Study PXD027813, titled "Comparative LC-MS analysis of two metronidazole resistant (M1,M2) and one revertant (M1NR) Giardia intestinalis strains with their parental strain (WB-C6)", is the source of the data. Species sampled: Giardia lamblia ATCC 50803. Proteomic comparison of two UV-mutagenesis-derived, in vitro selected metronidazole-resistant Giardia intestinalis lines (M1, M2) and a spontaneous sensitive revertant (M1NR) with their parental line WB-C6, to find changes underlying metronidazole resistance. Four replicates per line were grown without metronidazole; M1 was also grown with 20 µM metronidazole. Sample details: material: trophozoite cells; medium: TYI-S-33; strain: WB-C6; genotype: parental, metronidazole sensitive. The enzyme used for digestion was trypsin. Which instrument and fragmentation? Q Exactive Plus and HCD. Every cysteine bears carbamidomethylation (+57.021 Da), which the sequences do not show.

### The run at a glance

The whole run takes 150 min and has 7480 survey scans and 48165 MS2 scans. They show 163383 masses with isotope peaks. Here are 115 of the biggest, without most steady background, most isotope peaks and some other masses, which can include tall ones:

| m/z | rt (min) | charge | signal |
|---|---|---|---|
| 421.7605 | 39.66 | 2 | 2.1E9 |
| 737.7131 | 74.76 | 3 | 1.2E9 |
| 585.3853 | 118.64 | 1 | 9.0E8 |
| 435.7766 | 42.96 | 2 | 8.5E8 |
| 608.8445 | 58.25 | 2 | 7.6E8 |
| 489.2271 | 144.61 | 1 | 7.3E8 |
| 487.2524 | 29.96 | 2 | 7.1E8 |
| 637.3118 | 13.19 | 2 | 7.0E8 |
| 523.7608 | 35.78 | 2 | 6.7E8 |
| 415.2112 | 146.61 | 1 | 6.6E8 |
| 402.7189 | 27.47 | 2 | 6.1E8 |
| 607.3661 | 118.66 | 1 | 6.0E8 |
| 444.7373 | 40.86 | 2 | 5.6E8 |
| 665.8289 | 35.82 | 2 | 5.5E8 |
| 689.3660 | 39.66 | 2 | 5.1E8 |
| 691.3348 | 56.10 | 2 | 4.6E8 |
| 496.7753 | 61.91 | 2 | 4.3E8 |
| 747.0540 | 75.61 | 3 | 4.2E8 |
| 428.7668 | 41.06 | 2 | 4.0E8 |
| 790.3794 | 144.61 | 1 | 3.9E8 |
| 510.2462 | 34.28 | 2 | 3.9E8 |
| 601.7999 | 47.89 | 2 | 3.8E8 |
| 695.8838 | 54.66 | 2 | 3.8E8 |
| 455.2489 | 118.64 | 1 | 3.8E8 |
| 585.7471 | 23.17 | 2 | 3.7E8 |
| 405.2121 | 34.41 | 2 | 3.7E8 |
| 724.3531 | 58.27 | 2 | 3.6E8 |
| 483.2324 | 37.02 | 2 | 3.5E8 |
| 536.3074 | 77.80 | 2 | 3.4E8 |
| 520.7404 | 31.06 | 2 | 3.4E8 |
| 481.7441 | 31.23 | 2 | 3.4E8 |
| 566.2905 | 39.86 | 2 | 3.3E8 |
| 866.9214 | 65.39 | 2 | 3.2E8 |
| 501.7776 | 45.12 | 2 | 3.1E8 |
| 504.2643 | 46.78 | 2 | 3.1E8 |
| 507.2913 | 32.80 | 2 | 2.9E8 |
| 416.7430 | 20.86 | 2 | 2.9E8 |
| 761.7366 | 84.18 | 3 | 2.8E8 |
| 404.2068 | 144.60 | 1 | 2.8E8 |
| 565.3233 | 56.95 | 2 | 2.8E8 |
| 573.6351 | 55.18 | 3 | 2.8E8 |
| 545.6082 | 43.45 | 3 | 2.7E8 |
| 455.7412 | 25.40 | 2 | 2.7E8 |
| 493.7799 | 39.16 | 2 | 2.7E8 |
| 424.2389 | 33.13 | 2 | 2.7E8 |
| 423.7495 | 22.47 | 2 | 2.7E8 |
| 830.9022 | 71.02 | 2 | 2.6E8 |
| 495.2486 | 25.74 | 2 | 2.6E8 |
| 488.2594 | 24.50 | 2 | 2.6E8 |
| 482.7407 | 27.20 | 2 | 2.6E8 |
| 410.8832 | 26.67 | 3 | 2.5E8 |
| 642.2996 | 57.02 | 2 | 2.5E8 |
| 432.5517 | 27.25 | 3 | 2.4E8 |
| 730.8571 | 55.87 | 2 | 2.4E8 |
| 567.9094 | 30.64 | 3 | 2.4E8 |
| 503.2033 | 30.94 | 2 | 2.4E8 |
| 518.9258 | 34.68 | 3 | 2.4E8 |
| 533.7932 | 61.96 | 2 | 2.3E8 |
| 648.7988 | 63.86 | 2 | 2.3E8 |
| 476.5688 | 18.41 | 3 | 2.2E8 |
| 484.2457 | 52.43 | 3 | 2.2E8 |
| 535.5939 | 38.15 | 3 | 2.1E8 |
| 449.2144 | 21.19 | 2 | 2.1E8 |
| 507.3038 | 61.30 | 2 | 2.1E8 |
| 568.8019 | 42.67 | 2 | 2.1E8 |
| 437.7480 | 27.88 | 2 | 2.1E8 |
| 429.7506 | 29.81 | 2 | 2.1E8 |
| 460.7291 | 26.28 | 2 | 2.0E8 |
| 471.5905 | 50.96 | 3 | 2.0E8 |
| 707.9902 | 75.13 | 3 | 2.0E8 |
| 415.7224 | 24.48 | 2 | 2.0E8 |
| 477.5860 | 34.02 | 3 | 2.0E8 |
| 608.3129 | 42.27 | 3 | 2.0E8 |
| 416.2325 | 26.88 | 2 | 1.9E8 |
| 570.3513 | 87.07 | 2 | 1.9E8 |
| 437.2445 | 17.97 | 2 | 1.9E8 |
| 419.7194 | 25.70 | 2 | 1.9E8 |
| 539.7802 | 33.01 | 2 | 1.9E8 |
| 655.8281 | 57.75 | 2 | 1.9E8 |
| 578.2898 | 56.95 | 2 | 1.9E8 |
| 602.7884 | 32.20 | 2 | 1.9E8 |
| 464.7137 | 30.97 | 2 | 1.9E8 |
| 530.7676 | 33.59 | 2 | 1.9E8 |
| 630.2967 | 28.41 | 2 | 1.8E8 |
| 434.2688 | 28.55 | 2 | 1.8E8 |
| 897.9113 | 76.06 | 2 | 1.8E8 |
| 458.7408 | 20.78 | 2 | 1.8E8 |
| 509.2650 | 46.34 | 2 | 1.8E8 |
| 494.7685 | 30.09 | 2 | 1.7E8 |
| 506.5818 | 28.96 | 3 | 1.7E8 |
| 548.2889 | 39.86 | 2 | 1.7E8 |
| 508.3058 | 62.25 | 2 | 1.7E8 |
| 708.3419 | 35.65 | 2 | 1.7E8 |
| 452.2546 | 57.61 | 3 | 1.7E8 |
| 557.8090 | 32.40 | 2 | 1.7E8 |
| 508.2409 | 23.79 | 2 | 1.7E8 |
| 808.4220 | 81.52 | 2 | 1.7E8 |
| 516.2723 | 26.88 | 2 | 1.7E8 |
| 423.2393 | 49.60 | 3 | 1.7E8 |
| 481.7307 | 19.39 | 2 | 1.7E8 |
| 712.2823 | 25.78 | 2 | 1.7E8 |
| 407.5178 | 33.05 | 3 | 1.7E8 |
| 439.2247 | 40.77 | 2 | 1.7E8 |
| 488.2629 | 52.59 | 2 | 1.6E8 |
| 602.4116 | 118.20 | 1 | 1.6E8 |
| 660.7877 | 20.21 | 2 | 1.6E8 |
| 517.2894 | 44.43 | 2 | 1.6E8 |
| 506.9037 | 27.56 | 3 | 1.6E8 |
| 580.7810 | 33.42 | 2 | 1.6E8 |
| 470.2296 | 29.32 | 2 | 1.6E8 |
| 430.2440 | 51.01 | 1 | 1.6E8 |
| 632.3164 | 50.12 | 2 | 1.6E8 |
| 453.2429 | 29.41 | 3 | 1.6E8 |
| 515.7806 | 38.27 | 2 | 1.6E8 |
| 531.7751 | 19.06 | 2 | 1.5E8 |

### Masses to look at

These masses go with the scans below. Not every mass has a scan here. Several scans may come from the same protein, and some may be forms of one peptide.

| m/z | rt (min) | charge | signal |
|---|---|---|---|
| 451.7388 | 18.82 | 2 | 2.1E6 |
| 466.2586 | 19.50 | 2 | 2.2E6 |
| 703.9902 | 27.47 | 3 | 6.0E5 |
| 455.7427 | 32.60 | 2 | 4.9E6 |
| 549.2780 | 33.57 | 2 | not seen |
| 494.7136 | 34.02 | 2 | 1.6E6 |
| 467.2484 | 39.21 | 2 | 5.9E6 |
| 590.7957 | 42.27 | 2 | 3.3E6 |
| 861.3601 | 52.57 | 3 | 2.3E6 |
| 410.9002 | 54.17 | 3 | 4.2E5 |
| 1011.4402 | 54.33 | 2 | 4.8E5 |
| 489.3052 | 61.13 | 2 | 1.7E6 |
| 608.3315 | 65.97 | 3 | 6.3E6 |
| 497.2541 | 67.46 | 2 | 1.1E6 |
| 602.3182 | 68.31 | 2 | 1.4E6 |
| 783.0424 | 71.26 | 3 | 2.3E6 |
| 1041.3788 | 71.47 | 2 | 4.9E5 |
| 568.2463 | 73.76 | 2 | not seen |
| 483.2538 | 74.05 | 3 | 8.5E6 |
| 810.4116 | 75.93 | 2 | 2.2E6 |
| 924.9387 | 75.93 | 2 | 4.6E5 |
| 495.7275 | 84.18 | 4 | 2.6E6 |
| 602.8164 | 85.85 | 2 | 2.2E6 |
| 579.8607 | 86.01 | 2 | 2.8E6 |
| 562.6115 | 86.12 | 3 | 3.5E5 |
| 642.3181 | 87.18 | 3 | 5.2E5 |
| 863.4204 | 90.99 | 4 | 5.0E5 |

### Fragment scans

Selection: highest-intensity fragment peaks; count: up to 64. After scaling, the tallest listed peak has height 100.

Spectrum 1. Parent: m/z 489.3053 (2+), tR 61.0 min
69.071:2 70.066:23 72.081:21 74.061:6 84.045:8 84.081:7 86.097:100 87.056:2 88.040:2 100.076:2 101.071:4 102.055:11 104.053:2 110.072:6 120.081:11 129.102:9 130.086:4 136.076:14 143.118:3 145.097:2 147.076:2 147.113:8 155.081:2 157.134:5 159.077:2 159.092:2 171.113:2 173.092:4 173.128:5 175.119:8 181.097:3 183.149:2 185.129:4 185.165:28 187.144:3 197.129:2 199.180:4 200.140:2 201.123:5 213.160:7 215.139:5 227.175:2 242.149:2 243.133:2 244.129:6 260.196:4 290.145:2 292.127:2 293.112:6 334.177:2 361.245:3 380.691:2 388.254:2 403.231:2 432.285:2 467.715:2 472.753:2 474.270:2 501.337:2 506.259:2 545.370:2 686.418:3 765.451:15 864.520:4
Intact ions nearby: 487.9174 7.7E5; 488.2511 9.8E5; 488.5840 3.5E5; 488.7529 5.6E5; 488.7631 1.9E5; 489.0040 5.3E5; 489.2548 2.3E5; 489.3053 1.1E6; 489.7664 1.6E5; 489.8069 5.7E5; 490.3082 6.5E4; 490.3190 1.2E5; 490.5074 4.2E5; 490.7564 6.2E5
Peak annotations:
y1+ +K 147.113
y2+ +L 260.196
y3+ +T 361.245
y4+ +A 432.285
y5+ +L 545.370
y7+ +GY 765.451
y8+ +V 864.520
b2+ +IV 213.160
y1-H2O+ 129.102
y1-NH3+ 130.086
a2+ 185.165
internal-AT-CO 145.097
internal-AT-H2O 155.081
internal-LA-CO 157.134
internal-AT 173.092
internal-LA 185.129
internal-TL-CO 187.144
internal-TL-H2O 197.129
internal-TL 215.139
internal-GYL 334.177
Imm-V 72.081
Imm-T 74.061
Imm-K-NH3 84.081
Imm-L/I 86.097
Imm-Y 136.076
Likeliest peptide: IVGYLATLK, probability 99%
Protein: UTP--glucose-1-phosphate uridylyltransferase (GL50803_0029307, A8BJJ7)

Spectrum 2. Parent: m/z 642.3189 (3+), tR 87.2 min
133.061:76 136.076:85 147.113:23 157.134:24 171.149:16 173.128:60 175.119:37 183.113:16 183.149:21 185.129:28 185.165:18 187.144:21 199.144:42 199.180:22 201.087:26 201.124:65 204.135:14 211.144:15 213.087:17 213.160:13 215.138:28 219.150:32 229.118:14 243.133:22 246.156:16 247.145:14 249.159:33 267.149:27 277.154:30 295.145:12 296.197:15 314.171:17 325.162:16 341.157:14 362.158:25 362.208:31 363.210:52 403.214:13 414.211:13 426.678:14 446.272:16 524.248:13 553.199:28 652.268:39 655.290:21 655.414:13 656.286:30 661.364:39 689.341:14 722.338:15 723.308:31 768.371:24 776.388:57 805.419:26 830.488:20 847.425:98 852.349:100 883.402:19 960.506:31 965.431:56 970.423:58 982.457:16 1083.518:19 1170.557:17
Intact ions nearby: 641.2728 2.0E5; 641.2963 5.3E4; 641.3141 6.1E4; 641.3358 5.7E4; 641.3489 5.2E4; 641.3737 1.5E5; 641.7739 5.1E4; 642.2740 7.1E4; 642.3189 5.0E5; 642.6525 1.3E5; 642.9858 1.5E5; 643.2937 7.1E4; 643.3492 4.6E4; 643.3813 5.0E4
Peak annotations:
y1+ +R 175.119
y4+ +SAL 446.272
y6+ +SQ 661.364
y7+ +D 776.388
y8+ +A 847.425
y9+ +I 960.506
b5+ 553.199
b6+ +V 652.268
b7+ +A 723.308
b7++ 362.158
b8+ +E 852.349
b8++ 426.678
b9+ +L 965.431
internal-AEL 314.171
Likeliest peptide: HDADNVAELIADSQSALR, probability 99%
Protein: Uncharacterized protein (GL50803_0014669, A8B6S6)

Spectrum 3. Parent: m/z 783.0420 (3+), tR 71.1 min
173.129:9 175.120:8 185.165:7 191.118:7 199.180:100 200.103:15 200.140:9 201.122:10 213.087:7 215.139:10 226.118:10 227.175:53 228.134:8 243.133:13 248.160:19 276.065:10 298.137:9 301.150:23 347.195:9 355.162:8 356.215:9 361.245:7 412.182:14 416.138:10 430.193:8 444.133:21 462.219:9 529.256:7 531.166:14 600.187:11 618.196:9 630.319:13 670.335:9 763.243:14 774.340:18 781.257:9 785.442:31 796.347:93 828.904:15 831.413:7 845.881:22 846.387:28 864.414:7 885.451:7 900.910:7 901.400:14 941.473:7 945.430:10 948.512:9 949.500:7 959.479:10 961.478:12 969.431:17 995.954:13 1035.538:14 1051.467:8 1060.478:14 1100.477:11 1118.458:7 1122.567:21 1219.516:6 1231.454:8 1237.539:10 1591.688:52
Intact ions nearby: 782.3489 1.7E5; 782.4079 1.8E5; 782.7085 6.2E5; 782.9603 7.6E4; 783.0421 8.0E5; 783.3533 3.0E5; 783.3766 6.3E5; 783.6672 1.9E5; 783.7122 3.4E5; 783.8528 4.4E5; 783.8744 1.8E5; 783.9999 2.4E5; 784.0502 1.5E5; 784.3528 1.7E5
Peak annotations:
y2+ +TK 248.160
y3+ +I 361.245
y8+ 969.431
y9+ +M 1100.477
y10+ +H 1237.539
y13+ +PQE 1591.688
y13++ 796.347
y14++ +V 845.881
y16++ +AQ 945.430
y17++ +T 995.954
y18++ +E 1060.478
b2+ +LL 227.175
b3+ +E 356.215
y10-H2O+ 1219.516
y15-H2O++ 900.910
y15-NH3++ 901.400
y18-H2O++ 1051.467
a2+ 199.180
internal-AQ 200.103
internal-QV-CO 200.140
internal-IT 215.139
internal-PQ 226.118
internal-QV 228.134
internal-LE 243.133
internal-CD 276.065
internal-TAQ 301.150
internal-PQE 355.162
internal-ETAQ 430.193
y14++ isotope 846.387
Likeliest peptide: LLETAQVPQEHMGEFCDITK with an M+1 precursor, probability 99%
Protein: UTP--glucose-1-phosphate uridylyltransferase (GL50803_0029307, A8BJJ7)

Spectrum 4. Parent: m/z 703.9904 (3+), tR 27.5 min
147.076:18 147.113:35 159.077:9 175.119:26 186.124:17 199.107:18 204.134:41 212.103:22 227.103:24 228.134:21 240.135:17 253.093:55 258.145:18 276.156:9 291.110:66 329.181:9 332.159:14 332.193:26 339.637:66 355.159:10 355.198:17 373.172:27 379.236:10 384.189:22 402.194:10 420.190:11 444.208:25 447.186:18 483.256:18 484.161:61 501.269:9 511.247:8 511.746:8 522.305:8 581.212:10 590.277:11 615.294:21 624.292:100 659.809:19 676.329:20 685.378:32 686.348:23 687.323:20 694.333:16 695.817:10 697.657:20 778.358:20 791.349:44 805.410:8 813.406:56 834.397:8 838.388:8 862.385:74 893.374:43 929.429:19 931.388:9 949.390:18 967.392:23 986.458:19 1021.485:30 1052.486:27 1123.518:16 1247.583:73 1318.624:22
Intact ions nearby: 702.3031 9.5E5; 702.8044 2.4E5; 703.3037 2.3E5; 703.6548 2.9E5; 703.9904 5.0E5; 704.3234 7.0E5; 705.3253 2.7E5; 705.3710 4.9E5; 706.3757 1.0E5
Peak annotations:
y1+ +K 147.113
y2+ +G 204.134
y4+ +GA 332.193
y6+ +EE 590.277
y8+ +TS 778.358
y9+ +D 893.374
y10+ +K 1021.485
y10++ 511.247
y12+ +PE 1247.583
y12++ 624.292
y13+ +A 1318.624
y13++ 659.809
y16++ +PPL 813.406
y19++ +DCA 986.458
b2+ +HD 253.093
b4+ +CA 484.161
b5+ +P 581.212
b5++ 291.110
b6++ +P 339.637
b7+ +L 791.349
b8+ +A 862.385
y2-H2O+ 186.124
y3-NH3+ 258.145
y5-NH3+ 444.208
y12-H2O++ 615.294
a8+ 834.397
parent-H2O+++ 697.657
internal-PE-CO 199.107
internal-PE 227.103
internal-EKD-H2O 355.159
internal-PEK 355.198
internal-EKD 373.172
internal-APPL 379.236
y10++ isotope 511.746
Likeliest peptide: HDCAPPLAPEKDTSEEGAGK with an M+1 precursor, probability 99%
Protein: Ankyrin repeat protein 1 (GL50803_0014926, A0A644F3W6)

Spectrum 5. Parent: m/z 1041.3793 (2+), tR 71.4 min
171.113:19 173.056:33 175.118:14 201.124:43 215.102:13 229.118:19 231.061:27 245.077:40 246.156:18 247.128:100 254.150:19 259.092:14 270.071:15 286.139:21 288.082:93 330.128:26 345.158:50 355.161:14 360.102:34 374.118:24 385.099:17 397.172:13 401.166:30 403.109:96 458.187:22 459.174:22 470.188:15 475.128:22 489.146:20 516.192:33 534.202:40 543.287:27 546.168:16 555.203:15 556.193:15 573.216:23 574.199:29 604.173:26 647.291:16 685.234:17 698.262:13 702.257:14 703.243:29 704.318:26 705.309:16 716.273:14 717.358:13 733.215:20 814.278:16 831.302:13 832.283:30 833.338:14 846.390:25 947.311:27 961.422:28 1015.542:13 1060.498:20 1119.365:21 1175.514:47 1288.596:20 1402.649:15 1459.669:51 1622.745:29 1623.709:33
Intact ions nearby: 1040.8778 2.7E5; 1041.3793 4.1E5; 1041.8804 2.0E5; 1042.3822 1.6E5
Peak annotations:
y2+ +DI 247.128
y5+ +DGD 534.202
y6+ +L 647.291
y7+ +G 704.318
y8+ +E 833.338
b2+ +VD 215.102
b3+ +D 330.128
b4+ +E 459.174
b5+ +D 574.199
b6+ +E 703.243
b7+ +E 832.283
b8+ +D 947.311
b10+ +GD 1119.365
y2-H2O+ 229.118
y4-H2O+ 401.166
y5-H2O+ 516.192
b5-H2O+ 556.193
b6-H2O+ 685.234
b7-H2O+ 814.278
internal-GLD 286.139
internal-DGD 288.082
internal-DDE 360.102
internal-EDE 374.118
internal-DGDD 403.109
internal-DDED 475.128
internal-DEDE 489.146
Likeliest peptide: VDDEDEEDGDEEGLDGDDI with an M+1 precursor, probability 99%
Protein: DNA sliding clamp PCNA (GL50803_006564, A8BIU1)

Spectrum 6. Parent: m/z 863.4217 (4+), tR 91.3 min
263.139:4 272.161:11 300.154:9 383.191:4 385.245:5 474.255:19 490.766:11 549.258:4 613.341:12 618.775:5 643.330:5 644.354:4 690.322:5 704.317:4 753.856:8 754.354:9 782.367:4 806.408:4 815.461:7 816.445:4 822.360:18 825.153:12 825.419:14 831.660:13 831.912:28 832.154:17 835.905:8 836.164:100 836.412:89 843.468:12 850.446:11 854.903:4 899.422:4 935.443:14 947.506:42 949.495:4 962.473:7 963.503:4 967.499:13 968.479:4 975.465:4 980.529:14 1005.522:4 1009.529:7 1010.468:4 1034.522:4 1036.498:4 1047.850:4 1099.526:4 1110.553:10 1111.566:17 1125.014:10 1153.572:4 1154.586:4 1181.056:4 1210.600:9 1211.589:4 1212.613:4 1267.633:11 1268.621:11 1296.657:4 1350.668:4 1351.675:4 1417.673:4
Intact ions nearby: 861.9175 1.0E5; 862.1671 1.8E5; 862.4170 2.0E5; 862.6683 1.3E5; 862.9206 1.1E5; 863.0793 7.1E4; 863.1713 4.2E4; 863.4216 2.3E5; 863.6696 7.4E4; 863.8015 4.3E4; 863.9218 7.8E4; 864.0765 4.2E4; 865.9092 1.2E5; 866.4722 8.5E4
Peak annotations:
y8+ 850.446
y9+ +P 947.506
y9++ 474.255
y10+ +Y 1110.553
y11+ +W 1296.657
b3+ +LDA 300.154
b6+ +ETL 643.330
y16-H2O++ 935.443
a3+ 272.161
y10+ isotope 1111.566
Likeliest peptide: LDAETLLPCTHITPDNQAYWYPPGHGDVLR with an M+1 precursor, probability 60%
Protein: UTP--glucose-1-phosphate uridylyltransferase (GL50803_0029307, A8BJJ7), if the peptide is right

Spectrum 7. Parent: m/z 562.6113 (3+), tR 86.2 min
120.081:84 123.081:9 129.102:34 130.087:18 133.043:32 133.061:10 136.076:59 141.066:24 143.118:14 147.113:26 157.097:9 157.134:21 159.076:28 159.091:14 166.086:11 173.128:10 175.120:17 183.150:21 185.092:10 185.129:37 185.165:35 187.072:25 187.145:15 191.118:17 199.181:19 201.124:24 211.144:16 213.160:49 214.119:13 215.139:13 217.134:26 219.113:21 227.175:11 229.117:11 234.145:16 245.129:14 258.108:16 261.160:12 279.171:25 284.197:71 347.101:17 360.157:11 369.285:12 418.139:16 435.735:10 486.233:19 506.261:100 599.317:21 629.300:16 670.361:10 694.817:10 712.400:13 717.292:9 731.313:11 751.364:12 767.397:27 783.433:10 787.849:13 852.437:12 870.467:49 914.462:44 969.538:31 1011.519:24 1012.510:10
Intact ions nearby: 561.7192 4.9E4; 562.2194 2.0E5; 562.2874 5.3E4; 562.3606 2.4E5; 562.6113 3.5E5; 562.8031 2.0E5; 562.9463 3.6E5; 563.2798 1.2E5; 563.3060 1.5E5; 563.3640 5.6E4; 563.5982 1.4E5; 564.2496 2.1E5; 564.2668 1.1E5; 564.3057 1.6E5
Peak annotations:
y1+ +K 147.113
y2+ +S 234.145
y4+ +HD 486.233
y5+ +L 599.317
y6+ +I 712.400
y7+ +A 783.433
y8+ +S 870.467
y8++ 435.735
y9+ +V 969.538
y13++ 670.361
b2+ +AD 187.072
b3+ +C 347.101
b7+ 717.292
y1-H2O+ 129.102
y1-NH3+ 130.087
y3-H2O++ 166.086
a2+ 159.076
internal-GEA 258.108
internal-AIV 284.197
internal-CGEA 418.139
Imm-C(cam) 133.043
Likeliest peptide: ADCGEAIVSAILHDSK, probability 99%
Protein: Uncharacterized protein (GL50803_0014669, A8B6S6)

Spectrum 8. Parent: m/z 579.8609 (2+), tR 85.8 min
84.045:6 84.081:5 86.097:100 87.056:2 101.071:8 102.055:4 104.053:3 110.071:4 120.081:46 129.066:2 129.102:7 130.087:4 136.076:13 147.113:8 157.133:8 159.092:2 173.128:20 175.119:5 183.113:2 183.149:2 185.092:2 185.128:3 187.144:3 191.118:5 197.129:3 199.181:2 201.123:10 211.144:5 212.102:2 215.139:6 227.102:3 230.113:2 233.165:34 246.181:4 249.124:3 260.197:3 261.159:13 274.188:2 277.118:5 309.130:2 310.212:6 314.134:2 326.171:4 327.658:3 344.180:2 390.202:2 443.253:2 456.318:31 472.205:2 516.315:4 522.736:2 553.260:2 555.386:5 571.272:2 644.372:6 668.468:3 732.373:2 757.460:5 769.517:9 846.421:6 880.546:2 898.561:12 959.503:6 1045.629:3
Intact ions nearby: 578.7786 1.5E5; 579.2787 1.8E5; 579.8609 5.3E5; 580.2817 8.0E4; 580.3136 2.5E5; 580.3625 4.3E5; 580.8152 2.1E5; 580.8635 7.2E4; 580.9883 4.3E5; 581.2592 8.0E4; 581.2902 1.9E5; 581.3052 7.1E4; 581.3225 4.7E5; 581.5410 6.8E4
Peak annotations:
y1+ +K 147.113
y2+ +V 246.181
y4+ +PL 456.318
y5+ +V 555.386
y6+ +L 668.468
y7+ +T 769.517
y8+ +E 898.561
y9+ +F 1045.629
b2+ +IF 261.159
b3+ +E 390.202
y1-H2O+ 129.102
y1-NH3+ 130.087
y8-H2O+ 880.546
a2+ 233.165
internal-PL-CO 183.149
internal-TL-CO 187.144
internal-VP 197.129
internal-PL 211.144
internal-TL 215.139
internal-FE-CO 249.124
internal-FE 277.118
internal-LVP 310.212
internal-ETL-H2O 326.171
internal-ETL 344.180
Imm-E-H2O 84.045
Imm-K-NH3 84.081
Imm-L/I 86.097
Imm-E 102.055
Imm-F 120.081
Likeliest peptide: IFETLVPLVK, probability 99%
Protein: DNA sliding clamp PCNA (GL50803_006564, A8BIU1)

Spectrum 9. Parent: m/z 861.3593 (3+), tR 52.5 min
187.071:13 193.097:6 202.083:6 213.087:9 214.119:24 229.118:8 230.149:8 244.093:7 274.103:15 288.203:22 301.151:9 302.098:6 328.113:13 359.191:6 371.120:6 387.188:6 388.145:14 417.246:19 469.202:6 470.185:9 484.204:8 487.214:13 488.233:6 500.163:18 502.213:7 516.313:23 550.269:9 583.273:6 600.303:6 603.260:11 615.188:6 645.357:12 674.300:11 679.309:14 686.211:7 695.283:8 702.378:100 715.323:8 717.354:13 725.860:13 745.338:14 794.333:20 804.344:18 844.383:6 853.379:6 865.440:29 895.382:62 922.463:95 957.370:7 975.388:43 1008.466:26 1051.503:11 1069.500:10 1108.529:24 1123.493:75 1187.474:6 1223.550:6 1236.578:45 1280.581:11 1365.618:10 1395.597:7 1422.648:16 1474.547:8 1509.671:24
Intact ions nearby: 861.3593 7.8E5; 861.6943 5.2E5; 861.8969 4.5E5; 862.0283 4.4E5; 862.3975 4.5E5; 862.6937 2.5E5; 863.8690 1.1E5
Peak annotations:
y2+ +IR 288.203
y3+ +E 417.246
y4+ +V 516.313
y5+ +E 645.357
y6+ +G 702.378
y7+ +Y 865.440
y8+ +G 922.463
y9+ +E 1051.503
y10+ +G 1108.529
y11+ +D 1223.550
y12+ +G 1280.581
y13+ +D 1395.597
y15++ +PD 804.344
b2+ +TK 230.149
b3+ +E 359.191
b4+ +E 488.233
b5+ +D 603.260
b6+ +A 674.300
b7+ +A 745.338
b9+ +DD 975.388
b11+ +PD 1187.474
b14+ +DGD 1474.547
b9-H2O+ 957.370
internal-DA 187.071
internal-DP 213.087
internal-EV 229.118
internal-GEG 244.093
internal-ADD 302.098
internal-DDP 328.113
internal-KEE 387.188
internal-PDDGD 500.163
internal-KEED 502.213
Likeliest peptide: TKEEDAADDPDDGDGEGYGEVEIR, probability 99%
Protein: DNA sliding clamp PCNA (GL50803_006564, A8BIU1)
Further peaks fit a co-eluting peptide: VNSGEIDITDESCGVK [z=2] - b2+ 214.119, b3+ 301.151, b5+ 487.214, y5+ 550.269, b6+ 600.303, y6+ 679.309, b7+ 715.323, y7+ 794.333, y8+ 895.382, y9+ 1008.466, y10+ 1123.493, y11+ 1236.578, y12+ 1365.618, y13+ 1422.648, y14+ 1509.671

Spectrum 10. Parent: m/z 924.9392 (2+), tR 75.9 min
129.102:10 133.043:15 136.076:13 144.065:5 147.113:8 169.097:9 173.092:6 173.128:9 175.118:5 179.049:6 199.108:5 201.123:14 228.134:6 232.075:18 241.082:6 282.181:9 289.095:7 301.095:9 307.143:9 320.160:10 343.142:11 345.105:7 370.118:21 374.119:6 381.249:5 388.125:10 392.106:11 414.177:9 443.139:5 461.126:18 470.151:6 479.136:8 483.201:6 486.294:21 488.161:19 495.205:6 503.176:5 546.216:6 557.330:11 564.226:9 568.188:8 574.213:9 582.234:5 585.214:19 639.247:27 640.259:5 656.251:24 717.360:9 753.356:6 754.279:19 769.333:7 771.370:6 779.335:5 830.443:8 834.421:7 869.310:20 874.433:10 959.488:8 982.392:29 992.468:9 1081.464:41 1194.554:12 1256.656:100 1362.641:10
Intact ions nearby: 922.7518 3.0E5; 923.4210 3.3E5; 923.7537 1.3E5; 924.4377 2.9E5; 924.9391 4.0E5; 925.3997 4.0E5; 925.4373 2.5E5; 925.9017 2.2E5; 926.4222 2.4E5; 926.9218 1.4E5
Peak annotations:
y1+ +K 147.113
y4+ +PLE 486.294
y5+ +A 557.330
y6+ +C 717.360
y7+ +L 830.443
y8+ +E 959.488
y11+ +PTV 1256.656
b2+ +AC 232.075
b3+ +C 392.106
b4+ +S 479.136
y1-H2O+ 129.102
b4-H2O+ 461.126
b5-H2O+ 574.213
internal-APL 282.181
Imm-C(cam) 133.043
Likeliest peptide: ACCSIPTVELCAPLEK with an M+1 precursor, probability 99%
Protein: UTP--glucose-1-phosphate uridylyltransferase (GL50803_0029307, A8BJJ7)

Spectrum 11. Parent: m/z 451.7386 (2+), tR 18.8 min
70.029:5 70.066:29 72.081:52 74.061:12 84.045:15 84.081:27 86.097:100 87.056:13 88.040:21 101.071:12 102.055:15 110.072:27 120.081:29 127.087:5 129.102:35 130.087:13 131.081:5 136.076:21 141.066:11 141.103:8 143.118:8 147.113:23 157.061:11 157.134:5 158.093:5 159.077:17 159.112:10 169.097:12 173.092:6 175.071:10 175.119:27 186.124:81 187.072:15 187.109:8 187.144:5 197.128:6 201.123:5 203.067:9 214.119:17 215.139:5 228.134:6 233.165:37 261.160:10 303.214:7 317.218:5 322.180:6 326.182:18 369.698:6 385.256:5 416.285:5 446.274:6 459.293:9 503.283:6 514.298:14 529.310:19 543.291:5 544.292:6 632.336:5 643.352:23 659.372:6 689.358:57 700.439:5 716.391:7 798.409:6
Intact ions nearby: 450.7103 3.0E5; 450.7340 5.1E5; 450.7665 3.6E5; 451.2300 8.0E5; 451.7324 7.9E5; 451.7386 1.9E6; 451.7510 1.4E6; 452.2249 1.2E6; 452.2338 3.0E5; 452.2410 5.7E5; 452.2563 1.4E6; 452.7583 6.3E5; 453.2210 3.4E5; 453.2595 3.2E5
Peak annotations:
y1+ +R 175.119
y4+ +SAI 446.274
y6+ +GE 632.336
y7+ +G 689.358
b2+ +NV 214.119
y1-NH3+ 158.093
a1+ 87.056
a2+ 186.124
Imm-V 72.081
Imm-E-H2O 84.045
Imm-L/I 86.097
Imm-E 102.055
Likeliest peptide: NVGGESAIR, probability 98%
Protein: Ankyrin repeat protein 1 (GL50803_0014926, A0A644F3W6)

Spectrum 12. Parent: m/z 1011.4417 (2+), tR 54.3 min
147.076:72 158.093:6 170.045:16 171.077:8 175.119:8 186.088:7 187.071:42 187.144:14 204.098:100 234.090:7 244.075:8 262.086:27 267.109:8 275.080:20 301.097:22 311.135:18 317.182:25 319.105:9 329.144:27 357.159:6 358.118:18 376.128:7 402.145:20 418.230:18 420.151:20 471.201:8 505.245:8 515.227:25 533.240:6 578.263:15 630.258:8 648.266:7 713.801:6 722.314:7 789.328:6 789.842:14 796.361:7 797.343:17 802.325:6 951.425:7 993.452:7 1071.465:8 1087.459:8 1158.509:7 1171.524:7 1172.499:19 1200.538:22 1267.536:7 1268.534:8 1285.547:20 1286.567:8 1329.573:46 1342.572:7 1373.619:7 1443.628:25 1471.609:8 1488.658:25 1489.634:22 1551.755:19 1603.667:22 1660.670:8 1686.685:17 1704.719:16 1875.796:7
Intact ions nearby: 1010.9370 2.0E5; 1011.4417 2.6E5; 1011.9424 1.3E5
Peak annotations:
y1+ +Q 147.076
y2+ +G 204.098
y3+ +L 317.182
y4+ +T 418.230
y5+ +C 578.263
y10+ 1158.509
y12+ +NT 1373.619
y13+ +D 1488.658
b3+ +GTC 319.105
b4+ +T 420.151
b5+ +I 533.240
b6+ +D 648.266
b10+ 1087.459
b11+ +L 1200.538
b12+ +E 1329.573
b13+ +N 1443.628
b13++ 722.314
b14+ +C 1603.667
b14++ 802.325
b15+ +T 1704.719
y2-H2O+ 186.088
y2-NH3+ 187.071
y13-NH3+ 1471.609
b3-H2O+ 301.097
b4-H2O+ 402.145
b5-H2O+ 515.227
b6-H2O+ 630.258
b13-NH3++ 713.801
b15-H2O+ 1686.685
a5+ 505.245
internal-TC-CO 234.090
internal-TC-H2O 244.075
internal-TC 262.086
internal-NC 275.080
internal-NCT-H2O 358.118
internal-NCT 376.128
Likeliest peptide: GTCTIDNTSHLENCTLGQ with an M+1 precursor, probability 99%
Protein: UTP--glucose-1-phosphate uridylyltransferase (GL50803_0029307, A8BJJ7)

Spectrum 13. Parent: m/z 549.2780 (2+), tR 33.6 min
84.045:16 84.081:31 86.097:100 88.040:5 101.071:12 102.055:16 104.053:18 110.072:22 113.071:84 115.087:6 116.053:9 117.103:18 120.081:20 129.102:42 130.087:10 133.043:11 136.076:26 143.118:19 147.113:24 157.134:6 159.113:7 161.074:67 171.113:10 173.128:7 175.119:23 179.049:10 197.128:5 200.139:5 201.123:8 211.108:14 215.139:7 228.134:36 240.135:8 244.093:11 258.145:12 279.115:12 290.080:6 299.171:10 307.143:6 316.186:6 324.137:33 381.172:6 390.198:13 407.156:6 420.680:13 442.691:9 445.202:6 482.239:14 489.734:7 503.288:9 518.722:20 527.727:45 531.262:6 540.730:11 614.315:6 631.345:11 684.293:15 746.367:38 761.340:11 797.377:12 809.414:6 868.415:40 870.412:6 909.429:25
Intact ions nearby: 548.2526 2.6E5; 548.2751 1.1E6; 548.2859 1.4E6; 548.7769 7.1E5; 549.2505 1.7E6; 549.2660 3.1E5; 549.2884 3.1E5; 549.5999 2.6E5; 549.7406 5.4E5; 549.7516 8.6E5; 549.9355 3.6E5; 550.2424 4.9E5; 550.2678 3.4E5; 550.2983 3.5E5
Peak annotations:
y1+ +R 175.119
y4+ +SGY 482.239
y6+ +SD 684.293
y7+ +L 797.377
y8+ +A 868.415
b2+ +VQ 228.134
b3+ +A 299.171
b6+ +LSD 614.315
y9-H2O++ 489.734
b2-NH3+ 211.108
a2+ 200.139
Imm-Q-NH3 84.045
Imm-L/I 86.097
Imm-D 88.040
Imm-Q 101.071
Imm-Y 136.076
Likeliest peptide: VQALSDSGYR with an M+2 precursor, probability 99%
Protein: UTP--glucose-1-phosphate uridylyltransferase (GL50803_0029307, A8BJJ7)

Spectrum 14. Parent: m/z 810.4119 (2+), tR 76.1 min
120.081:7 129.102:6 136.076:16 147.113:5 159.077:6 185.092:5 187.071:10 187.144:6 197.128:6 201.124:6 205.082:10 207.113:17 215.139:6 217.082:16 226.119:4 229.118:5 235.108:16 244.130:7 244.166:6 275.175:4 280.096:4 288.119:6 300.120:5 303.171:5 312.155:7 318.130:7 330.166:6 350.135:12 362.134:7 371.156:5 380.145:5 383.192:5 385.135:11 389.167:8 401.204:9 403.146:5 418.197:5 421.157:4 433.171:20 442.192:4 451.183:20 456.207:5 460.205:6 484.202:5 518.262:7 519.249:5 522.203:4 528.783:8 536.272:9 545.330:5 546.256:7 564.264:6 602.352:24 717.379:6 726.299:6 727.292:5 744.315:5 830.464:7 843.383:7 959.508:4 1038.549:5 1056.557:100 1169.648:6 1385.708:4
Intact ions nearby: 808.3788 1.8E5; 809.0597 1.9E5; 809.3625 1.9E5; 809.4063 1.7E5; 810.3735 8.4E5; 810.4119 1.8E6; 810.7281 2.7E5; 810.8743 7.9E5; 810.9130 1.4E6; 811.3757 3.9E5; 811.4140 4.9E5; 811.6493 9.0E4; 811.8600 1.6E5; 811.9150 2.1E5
Peak annotations:
y1+ +K 147.113
y5+ 545.330
y6+ +G 602.352
y7+ +D 717.379
y8+ +L 830.464
y9+ +E 959.508
y10+ +P 1056.557
y10++ 528.783
y11+ +L 1169.648
y13+ +DT 1385.708
b2+ +AY 235.108
b3+ +D 350.135
b4+ +T 451.183
b5+ +L 564.264
y1-H2O+ 129.102
y10-H2O+ 1038.549
b4-H2O+ 433.171
b5-H2O+ 546.256
a2+ 207.113
a5+ 536.272
internal-PS 185.092
internal-TL-CO 187.144
internal-TL-H2O 197.128
internal-SL 201.124
internal-TL 215.139
internal-DT 217.082
internal-LD 229.118
internal-DTL-H2O 312.155
internal-DTL 330.166
internal-YDT-H2O 362.134
internal-YDT 380.145
internal-LDGP 383.192
Imm-Y 136.076
Likeliest peptide: AYDTLPELDGPSLTK, probability 99%
Protein: UTP--glucose-1-phosphate uridylyltransferase (GL50803_0029307, A8BJJ7)

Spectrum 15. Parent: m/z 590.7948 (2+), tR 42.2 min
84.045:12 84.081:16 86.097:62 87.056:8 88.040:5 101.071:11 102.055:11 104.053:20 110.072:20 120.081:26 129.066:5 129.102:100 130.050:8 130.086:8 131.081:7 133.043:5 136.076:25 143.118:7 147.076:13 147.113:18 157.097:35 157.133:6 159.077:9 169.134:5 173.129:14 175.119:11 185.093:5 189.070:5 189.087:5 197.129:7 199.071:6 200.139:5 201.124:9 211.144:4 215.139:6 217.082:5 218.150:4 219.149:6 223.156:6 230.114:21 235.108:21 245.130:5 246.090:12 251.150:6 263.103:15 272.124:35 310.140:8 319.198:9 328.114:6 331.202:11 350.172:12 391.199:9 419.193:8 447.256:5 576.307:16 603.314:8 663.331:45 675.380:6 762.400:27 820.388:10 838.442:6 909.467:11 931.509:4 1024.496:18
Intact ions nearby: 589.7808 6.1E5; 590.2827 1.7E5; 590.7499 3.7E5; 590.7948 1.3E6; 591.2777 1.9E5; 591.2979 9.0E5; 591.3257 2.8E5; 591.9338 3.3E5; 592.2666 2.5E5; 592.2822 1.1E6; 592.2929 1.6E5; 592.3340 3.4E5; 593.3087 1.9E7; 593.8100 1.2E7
Peak annotations:
y1+ +K 147.113
y2+ +A 218.150
y3+ +T 319.198
y4+ +Q 447.256
y6+ +SE 663.331
y7+ +V 762.400
y8+ +F 909.467
y9+ +D 1024.496
b2+ +GV 157.097
b3+ +D 272.124
b4+ +F 419.193
y1-NH3+ 130.086
y2-H2O+ 200.139
y2-NH3+ 201.124
a2+ 129.102
a4+ 391.199
internal-SE-CO 189.087
internal-SE-H2O 199.071
internal-SE 217.082
internal-QT 230.114
internal-DF-CO 235.108
internal-DF 263.103
Imm-E-H2O 84.045
Imm-K-NH3 84.081
Imm-D 88.040
Imm-Q 101.071
Imm-E 102.055
Imm-F 120.081
Likeliest peptide: GVDFVSEQTAK, probability 99%
Protein: UTP--glucose-1-phosphate uridylyltransferase (GL50803_0029307, A8BJJ7)

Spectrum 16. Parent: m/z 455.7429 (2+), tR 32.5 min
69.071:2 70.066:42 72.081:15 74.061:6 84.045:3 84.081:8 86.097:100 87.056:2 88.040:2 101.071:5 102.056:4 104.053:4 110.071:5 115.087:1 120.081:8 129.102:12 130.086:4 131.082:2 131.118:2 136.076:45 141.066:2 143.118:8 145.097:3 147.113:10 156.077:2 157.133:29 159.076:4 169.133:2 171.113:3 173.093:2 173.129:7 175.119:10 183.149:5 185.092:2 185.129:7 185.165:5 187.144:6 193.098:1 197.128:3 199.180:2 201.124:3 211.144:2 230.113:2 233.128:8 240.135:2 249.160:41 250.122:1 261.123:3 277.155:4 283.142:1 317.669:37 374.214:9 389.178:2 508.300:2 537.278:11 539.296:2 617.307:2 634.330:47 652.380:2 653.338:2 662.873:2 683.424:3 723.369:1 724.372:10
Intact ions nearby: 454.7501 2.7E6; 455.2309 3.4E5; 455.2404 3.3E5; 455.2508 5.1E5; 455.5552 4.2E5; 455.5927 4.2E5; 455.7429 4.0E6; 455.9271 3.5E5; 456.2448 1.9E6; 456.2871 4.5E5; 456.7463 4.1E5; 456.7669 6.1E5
Peak annotations:
y1+ +R 175.119
y5+ 634.330
y5++ 317.669
b2+ +YI 277.155
b4+ +PY 537.278
y5-NH3+ 617.307
a2+ 249.160
internal-IP-CO 183.149
internal-IP 211.144
internal-PY-CO 233.128
internal-PY 261.123
Imm-P 70.066
Imm-Q-NH3 84.045
Imm-L/I 86.097
Imm-Q 101.071
Imm-Y 136.076
Likeliest peptide: YIPYQAR, probability 90%
Protein: Ankyrin repeat protein 1 (GL50803_0014926, A0A644F3W6)

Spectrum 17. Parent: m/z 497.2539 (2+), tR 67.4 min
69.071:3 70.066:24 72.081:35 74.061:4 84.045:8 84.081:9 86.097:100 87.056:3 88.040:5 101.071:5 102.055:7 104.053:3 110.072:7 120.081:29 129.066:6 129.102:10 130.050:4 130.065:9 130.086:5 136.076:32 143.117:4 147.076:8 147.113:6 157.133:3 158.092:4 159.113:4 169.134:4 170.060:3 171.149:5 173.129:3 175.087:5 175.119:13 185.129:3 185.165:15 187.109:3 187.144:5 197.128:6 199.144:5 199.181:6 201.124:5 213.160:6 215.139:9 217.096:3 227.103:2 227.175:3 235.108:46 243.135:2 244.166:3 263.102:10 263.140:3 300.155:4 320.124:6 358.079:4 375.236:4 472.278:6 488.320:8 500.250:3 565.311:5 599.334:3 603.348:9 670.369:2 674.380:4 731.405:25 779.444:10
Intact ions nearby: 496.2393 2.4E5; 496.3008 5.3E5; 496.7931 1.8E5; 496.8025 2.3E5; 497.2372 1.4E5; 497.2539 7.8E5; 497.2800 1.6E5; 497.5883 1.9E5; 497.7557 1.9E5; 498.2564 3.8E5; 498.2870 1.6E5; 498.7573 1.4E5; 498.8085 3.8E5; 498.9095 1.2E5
Peak annotations:
y1+ +R 175.119
y3+ +SL 375.236
y4+ +I 488.320
y5+ +D 603.348
y6+ +A 674.380
y7+ +G 731.405
b2+ +DF 263.102
b3+ +G 320.124
y1-NH3+ 158.092
a1+ 88.040
a2+ 235.108
internal-GA-CO 101.071
internal-GA 129.066
internal-IS-CO 173.129
internal-IS 201.124
internal-ADI 300.155
Imm-L/I 86.097
Imm-F 120.081
Likeliest peptide: DFGADISLR, probability 99%
Protein: Uncharacterized protein (GL50803_00111973, A8B7P6)

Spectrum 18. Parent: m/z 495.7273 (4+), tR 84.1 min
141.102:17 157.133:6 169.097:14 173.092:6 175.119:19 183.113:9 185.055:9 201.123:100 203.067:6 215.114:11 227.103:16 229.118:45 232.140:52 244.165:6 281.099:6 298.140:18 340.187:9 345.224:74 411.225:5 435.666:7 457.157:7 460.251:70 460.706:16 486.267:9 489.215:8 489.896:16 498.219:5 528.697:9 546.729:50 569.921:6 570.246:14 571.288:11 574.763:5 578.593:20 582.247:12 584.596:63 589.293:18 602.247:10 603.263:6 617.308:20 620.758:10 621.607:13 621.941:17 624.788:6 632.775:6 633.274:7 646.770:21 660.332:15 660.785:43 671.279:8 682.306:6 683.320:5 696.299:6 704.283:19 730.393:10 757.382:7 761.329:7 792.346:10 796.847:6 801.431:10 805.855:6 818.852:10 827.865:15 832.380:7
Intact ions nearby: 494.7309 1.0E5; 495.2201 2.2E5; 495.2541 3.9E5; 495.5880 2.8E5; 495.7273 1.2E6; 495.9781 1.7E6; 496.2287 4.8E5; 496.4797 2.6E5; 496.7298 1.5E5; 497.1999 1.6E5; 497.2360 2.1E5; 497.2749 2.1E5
Peak annotations: none
Likeliest peptide: unassigned
Part of the spectrum fits: DDPEIIALMQNPK [z=3] - y2+ 244.165, b4+ 457.157, y4+ 486.267, y5+ 617.308, b6+ 683.320, y6+ 730.393, y7+ 801.431

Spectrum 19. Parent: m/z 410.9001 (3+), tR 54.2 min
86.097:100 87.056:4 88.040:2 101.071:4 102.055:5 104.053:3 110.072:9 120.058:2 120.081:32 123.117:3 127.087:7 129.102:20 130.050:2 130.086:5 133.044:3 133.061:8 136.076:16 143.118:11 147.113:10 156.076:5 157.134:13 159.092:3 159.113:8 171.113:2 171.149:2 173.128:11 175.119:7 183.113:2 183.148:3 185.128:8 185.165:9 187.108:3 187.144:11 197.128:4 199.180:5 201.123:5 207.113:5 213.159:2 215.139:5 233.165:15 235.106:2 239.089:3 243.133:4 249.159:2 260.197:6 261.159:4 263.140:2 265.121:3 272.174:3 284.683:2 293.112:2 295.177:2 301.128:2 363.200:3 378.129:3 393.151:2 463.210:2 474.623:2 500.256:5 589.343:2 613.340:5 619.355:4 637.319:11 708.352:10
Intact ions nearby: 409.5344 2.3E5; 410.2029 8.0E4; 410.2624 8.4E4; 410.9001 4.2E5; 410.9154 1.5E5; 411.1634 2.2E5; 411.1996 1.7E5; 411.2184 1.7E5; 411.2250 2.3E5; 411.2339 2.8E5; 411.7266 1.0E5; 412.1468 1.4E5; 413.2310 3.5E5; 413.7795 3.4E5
Peak annotations:
y1+ +R 175.119
y3+ +ST 363.200
y4+ +H 500.256
y5+ +L 613.340
b2+ +VL 213.159
a2+ 185.165
Imm-L/I 86.097
Imm-E 102.055
Imm-H 110.072
Imm-Y 136.076
Likeliest peptide: VLEYILHSTR, probability 70%; else YKAHIETQIK, probability 10%
The evidence is split between these peptides.
Protein: Uncharacterized protein (GL50803_0013668, A8BAA7), if the peptide is right

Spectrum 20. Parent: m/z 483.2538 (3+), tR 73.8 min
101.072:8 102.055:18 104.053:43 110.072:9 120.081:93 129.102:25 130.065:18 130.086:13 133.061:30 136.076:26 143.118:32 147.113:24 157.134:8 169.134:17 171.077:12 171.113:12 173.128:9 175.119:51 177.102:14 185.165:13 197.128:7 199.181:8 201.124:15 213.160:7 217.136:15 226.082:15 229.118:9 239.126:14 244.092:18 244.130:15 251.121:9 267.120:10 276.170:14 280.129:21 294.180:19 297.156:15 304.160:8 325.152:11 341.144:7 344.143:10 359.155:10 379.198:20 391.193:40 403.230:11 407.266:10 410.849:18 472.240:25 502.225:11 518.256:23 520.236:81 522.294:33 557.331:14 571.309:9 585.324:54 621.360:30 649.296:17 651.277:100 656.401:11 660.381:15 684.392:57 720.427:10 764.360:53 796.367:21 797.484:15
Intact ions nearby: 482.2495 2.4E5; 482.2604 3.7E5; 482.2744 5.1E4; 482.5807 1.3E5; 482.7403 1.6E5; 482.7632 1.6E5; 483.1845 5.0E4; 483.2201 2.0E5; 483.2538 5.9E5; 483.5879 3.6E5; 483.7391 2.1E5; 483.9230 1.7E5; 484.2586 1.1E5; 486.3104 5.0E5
Peak annotations:
y1+ +R 175.119
y2+ +E 304.160
y3+ +S 391.193
y4+ +E 520.236
y5+ +M 651.277
y6+ +L 764.360
b2+ +KD 244.130
b3+ +D 359.155
b4+ +I 472.240
b5+ +L 585.324
b6+ +V 684.392
b7+ +L 797.484
y4-H2O+ 502.225
b3-H2O+ 341.144
b3-H2O++ 171.077
a5+ 557.331
a6+ 656.401
internal-LV-CO 185.165
internal-DI-CO 201.124
internal-LV 213.160
internal-DI 229.118
internal-DDI 344.143
Imm-E 102.055
Imm-M 104.053
Likeliest peptide: KDDILVLMESER, probability 99%
Protein: Ribosomal protein S28 (GL50803_003570, A8B4F3)

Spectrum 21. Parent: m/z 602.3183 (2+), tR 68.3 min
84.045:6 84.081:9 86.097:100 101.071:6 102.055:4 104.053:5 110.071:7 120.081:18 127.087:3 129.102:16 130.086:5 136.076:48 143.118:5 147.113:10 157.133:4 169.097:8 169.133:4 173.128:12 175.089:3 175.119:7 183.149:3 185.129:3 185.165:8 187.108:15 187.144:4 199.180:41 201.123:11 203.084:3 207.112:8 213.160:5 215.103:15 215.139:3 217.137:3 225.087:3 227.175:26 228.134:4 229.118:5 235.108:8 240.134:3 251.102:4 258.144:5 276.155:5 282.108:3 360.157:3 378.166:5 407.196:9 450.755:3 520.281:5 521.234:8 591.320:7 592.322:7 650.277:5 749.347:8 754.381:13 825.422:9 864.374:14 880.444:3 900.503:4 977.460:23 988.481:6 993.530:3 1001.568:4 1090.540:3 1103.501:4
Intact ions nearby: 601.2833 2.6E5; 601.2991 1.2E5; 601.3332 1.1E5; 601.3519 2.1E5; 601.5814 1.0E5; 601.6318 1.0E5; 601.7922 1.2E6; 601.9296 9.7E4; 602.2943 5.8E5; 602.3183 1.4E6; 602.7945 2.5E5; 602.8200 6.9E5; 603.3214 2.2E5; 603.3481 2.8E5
Peak annotations:
y1+ +K 147.113
y2+ +E 276.155
y3+ +M 407.196
y5+ +GG 521.234
y6+ +E 650.277
y7+ +V 749.347
y8+ +D 864.374
y9+ +L 977.460
y10+ +L 1090.540
b2+ +LL 227.175
y1-H2O+ 129.102
y1-NH3+ 130.086
y2-H2O+ 258.144
a2+ 199.180
internal-DV-CO 187.108
internal-LD-CO 201.123
internal-DV 215.103
internal-LD 229.118
Imm-E-H2O 84.045
Imm-K-NH3 84.081
Imm-L/I 86.097
Imm-E 102.055
Imm-M 104.053
Likeliest peptide: LLLDVEGGMEK, probability 99%
Protein: a variant or close relative of Ankyrin repeat protein 1 (GL50803_0014926, A0A644F3W6)

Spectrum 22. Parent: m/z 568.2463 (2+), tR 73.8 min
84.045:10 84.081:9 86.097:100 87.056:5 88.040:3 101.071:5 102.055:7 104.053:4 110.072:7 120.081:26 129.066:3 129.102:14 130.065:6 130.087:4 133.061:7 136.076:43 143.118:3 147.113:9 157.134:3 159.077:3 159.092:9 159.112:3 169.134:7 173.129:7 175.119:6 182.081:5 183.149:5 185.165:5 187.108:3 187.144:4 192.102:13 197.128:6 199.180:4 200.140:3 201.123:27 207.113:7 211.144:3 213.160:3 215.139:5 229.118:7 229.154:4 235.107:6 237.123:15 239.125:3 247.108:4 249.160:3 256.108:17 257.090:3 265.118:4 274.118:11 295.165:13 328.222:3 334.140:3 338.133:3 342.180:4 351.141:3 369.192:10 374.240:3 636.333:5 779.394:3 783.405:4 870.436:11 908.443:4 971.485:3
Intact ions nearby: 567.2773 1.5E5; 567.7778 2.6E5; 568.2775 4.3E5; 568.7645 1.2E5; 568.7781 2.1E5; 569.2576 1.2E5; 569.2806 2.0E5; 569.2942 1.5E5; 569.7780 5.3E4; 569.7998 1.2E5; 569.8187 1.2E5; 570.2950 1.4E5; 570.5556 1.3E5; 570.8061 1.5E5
Peak annotations: none
Likeliest peptide: no reliable match

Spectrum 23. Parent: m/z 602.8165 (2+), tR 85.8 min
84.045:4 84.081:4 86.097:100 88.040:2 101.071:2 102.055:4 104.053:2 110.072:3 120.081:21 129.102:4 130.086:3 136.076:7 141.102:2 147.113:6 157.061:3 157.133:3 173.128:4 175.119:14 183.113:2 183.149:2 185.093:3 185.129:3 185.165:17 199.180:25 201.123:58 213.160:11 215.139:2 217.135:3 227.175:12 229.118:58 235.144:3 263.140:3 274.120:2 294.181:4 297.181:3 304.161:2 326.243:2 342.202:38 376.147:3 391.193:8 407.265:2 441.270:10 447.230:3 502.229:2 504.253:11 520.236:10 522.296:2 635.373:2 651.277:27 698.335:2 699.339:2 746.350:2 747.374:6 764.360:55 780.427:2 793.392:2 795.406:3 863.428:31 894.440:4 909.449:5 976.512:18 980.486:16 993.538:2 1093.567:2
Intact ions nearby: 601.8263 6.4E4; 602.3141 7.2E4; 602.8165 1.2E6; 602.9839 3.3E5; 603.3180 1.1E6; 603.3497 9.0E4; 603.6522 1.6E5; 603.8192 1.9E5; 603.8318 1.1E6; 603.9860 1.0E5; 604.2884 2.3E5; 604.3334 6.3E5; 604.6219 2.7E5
Relative to scan 20, the neutral mass is about 243.12 Da lighter. Recurring here: that scan's y1+, y2+, y3+, y4+, y5+ and y6+. Moved by the same mass: that scan's b4+ to 229.118 (b2+ here), b5+ to 342.202 (b3+ here), b6+ to 441.270 (b4+ here).
Peak annotations:
y1+ +R 175.119
y2+ +E 304.161
y3+ +S 391.193
y4+ +E 520.236
y5+ +M 651.277
y6+ +L 764.360
y7+ +V 863.428
y8+ +L 976.512
b2+ +DI 229.118
b3+ +L 342.202
b4+ +V 441.270
y4-H2O+ 502.229
y6-H2O+ 746.350
a1+ 88.040
a2+ 201.123
internal-LV-CO 185.165
internal-IL-CO 199.180
internal-LV 213.160
internal-IL 227.175
internal-ILV 326.243
Imm-E-H2O 84.045
Imm-L/I 86.097
Imm-E 102.055
Imm-M 104.053
Likeliest peptide: DILVLMESER, probability 99%
Protein: Ribosomal protein S28 (GL50803_003570, A8B4F3)

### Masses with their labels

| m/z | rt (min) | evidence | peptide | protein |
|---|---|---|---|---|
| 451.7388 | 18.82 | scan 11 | NVGGESAIR | Ankyrin repeat protein 1 (A0A644F3W6) |
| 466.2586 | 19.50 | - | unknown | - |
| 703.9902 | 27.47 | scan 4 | HDCAPPLAPEKDTSEEGAGK with an M+1 precursor | Ankyrin repeat protein 1 (A0A644F3W6) |
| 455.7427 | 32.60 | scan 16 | YIPYQAR | Ankyrin repeat protein 1 (A0A644F3W6) |
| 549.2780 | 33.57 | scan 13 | VQALSDSGYR with an M+2 precursor | UTP--glucose-1-phosphate uridylyltransferase (A8BJJ7) |
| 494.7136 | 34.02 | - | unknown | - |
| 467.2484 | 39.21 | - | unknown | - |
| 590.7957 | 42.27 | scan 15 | GVDFVSEQTAK | UTP--glucose-1-phosphate uridylyltransferase (A8BJJ7) |
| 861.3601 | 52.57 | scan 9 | TKEEDAADDPDDGDGEGYGEVEIR | DNA sliding clamp PCNA (A8BIU1) |
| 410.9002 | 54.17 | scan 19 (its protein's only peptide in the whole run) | VLEYILHSTR (uncertain) | Uncharacterized protein (A8BAA7), if the peptide is right (rests on one peptide) |
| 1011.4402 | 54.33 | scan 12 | GTCTIDNTSHLENCTLGQ with an M+1 precursor | UTP--glucose-1-phosphate uridylyltransferase (A8BJJ7) |
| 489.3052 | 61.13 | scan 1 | IVGYLATLK | UTP--glucose-1-phosphate uridylyltransferase (A8BJJ7) |
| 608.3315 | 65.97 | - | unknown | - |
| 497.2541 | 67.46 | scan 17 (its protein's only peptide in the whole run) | DFGADISLR | Uncharacterized protein (A8B7P6) (rests on one peptide) |
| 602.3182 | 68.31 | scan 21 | LLLDVEGGMEK | a variant or close relative of Ankyrin repeat protein 1 (A0A644F3W6) |
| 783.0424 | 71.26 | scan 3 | LLETAQVPQEHMGEFCDITK with an M+1 precursor | UTP--glucose-1-phosphate uridylyltransferase (A8BJJ7) |
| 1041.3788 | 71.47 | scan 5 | VDDEDEEDGDEEGLDGDDI with an M+1 precursor | DNA sliding clamp PCNA (A8BIU1) |
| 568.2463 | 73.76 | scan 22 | unknown | - |
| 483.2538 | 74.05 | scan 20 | KDDILVLMESER | Ribosomal protein S28 (A8B4F3) |
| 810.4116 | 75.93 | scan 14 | AYDTLPELDGPSLTK | UTP--glucose-1-phosphate uridylyltransferase (A8BJJ7) |
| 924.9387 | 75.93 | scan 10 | ACCSIPTVELCAPLEK with an M+1 precursor | UTP--glucose-1-phosphate uridylyltransferase (A8BJJ7) |
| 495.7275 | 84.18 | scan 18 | unknown | - |
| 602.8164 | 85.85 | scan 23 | DILVLMESER | Ribosomal protein S28 (A8B4F3) |
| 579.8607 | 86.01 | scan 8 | IFETLVPLVK | DNA sliding clamp PCNA (A8BIU1) |
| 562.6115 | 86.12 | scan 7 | ADCGEAIVSAILHDSK | Uncharacterized protein (A8B6S6) |
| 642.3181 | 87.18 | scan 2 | HDADNVAELIADSQSALR | Uncharacterized protein (A8B6S6) |
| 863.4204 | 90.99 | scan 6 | LDAETLLPCTHITPDNQAYWYPPGHGDVLR with an M+1 precursor (uncertain) | UTP--glucose-1-phosphate uridylyltransferase (A8BJJ7), if the peptide is right |

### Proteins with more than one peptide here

- Scans 1, 3, 10, 12, 13, 14 and 15: 7 peptides of UTP--glucose-1-phosphate uridylyltransferase (GL50803_0029307, A8BJJ7). These scans cover residues 48-72, 230-249, 268-287, 382-397 and 433-450 of its 450 residues. Scan 6 may belong here too.
- Scans 2 and 7: 2 peptides of Uncharacterized protein (GL50803_0014669, A8B6S6). These scans cover residues 3-20 and 531-546 of its 597 residues.
- Scans 4, 11, 16 and 21: 4 peptides of Ankyrin repeat protein 1 (GL50803_0014926, A0A644F3W6) or of its close relatives.
- Scans 5, 8 and 9: 3 peptides of DNA sliding clamp PCNA (GL50803_006564, A8BIU1). These scans cover residues 21-30, 199-222 and 281-299 of its 299 residues.
- Scans 20 and 23: 2 peptides of Ribosomal protein S28 (GL50803_003570, A8B4F3). These scans cover residues 47-58 of its 64 residues.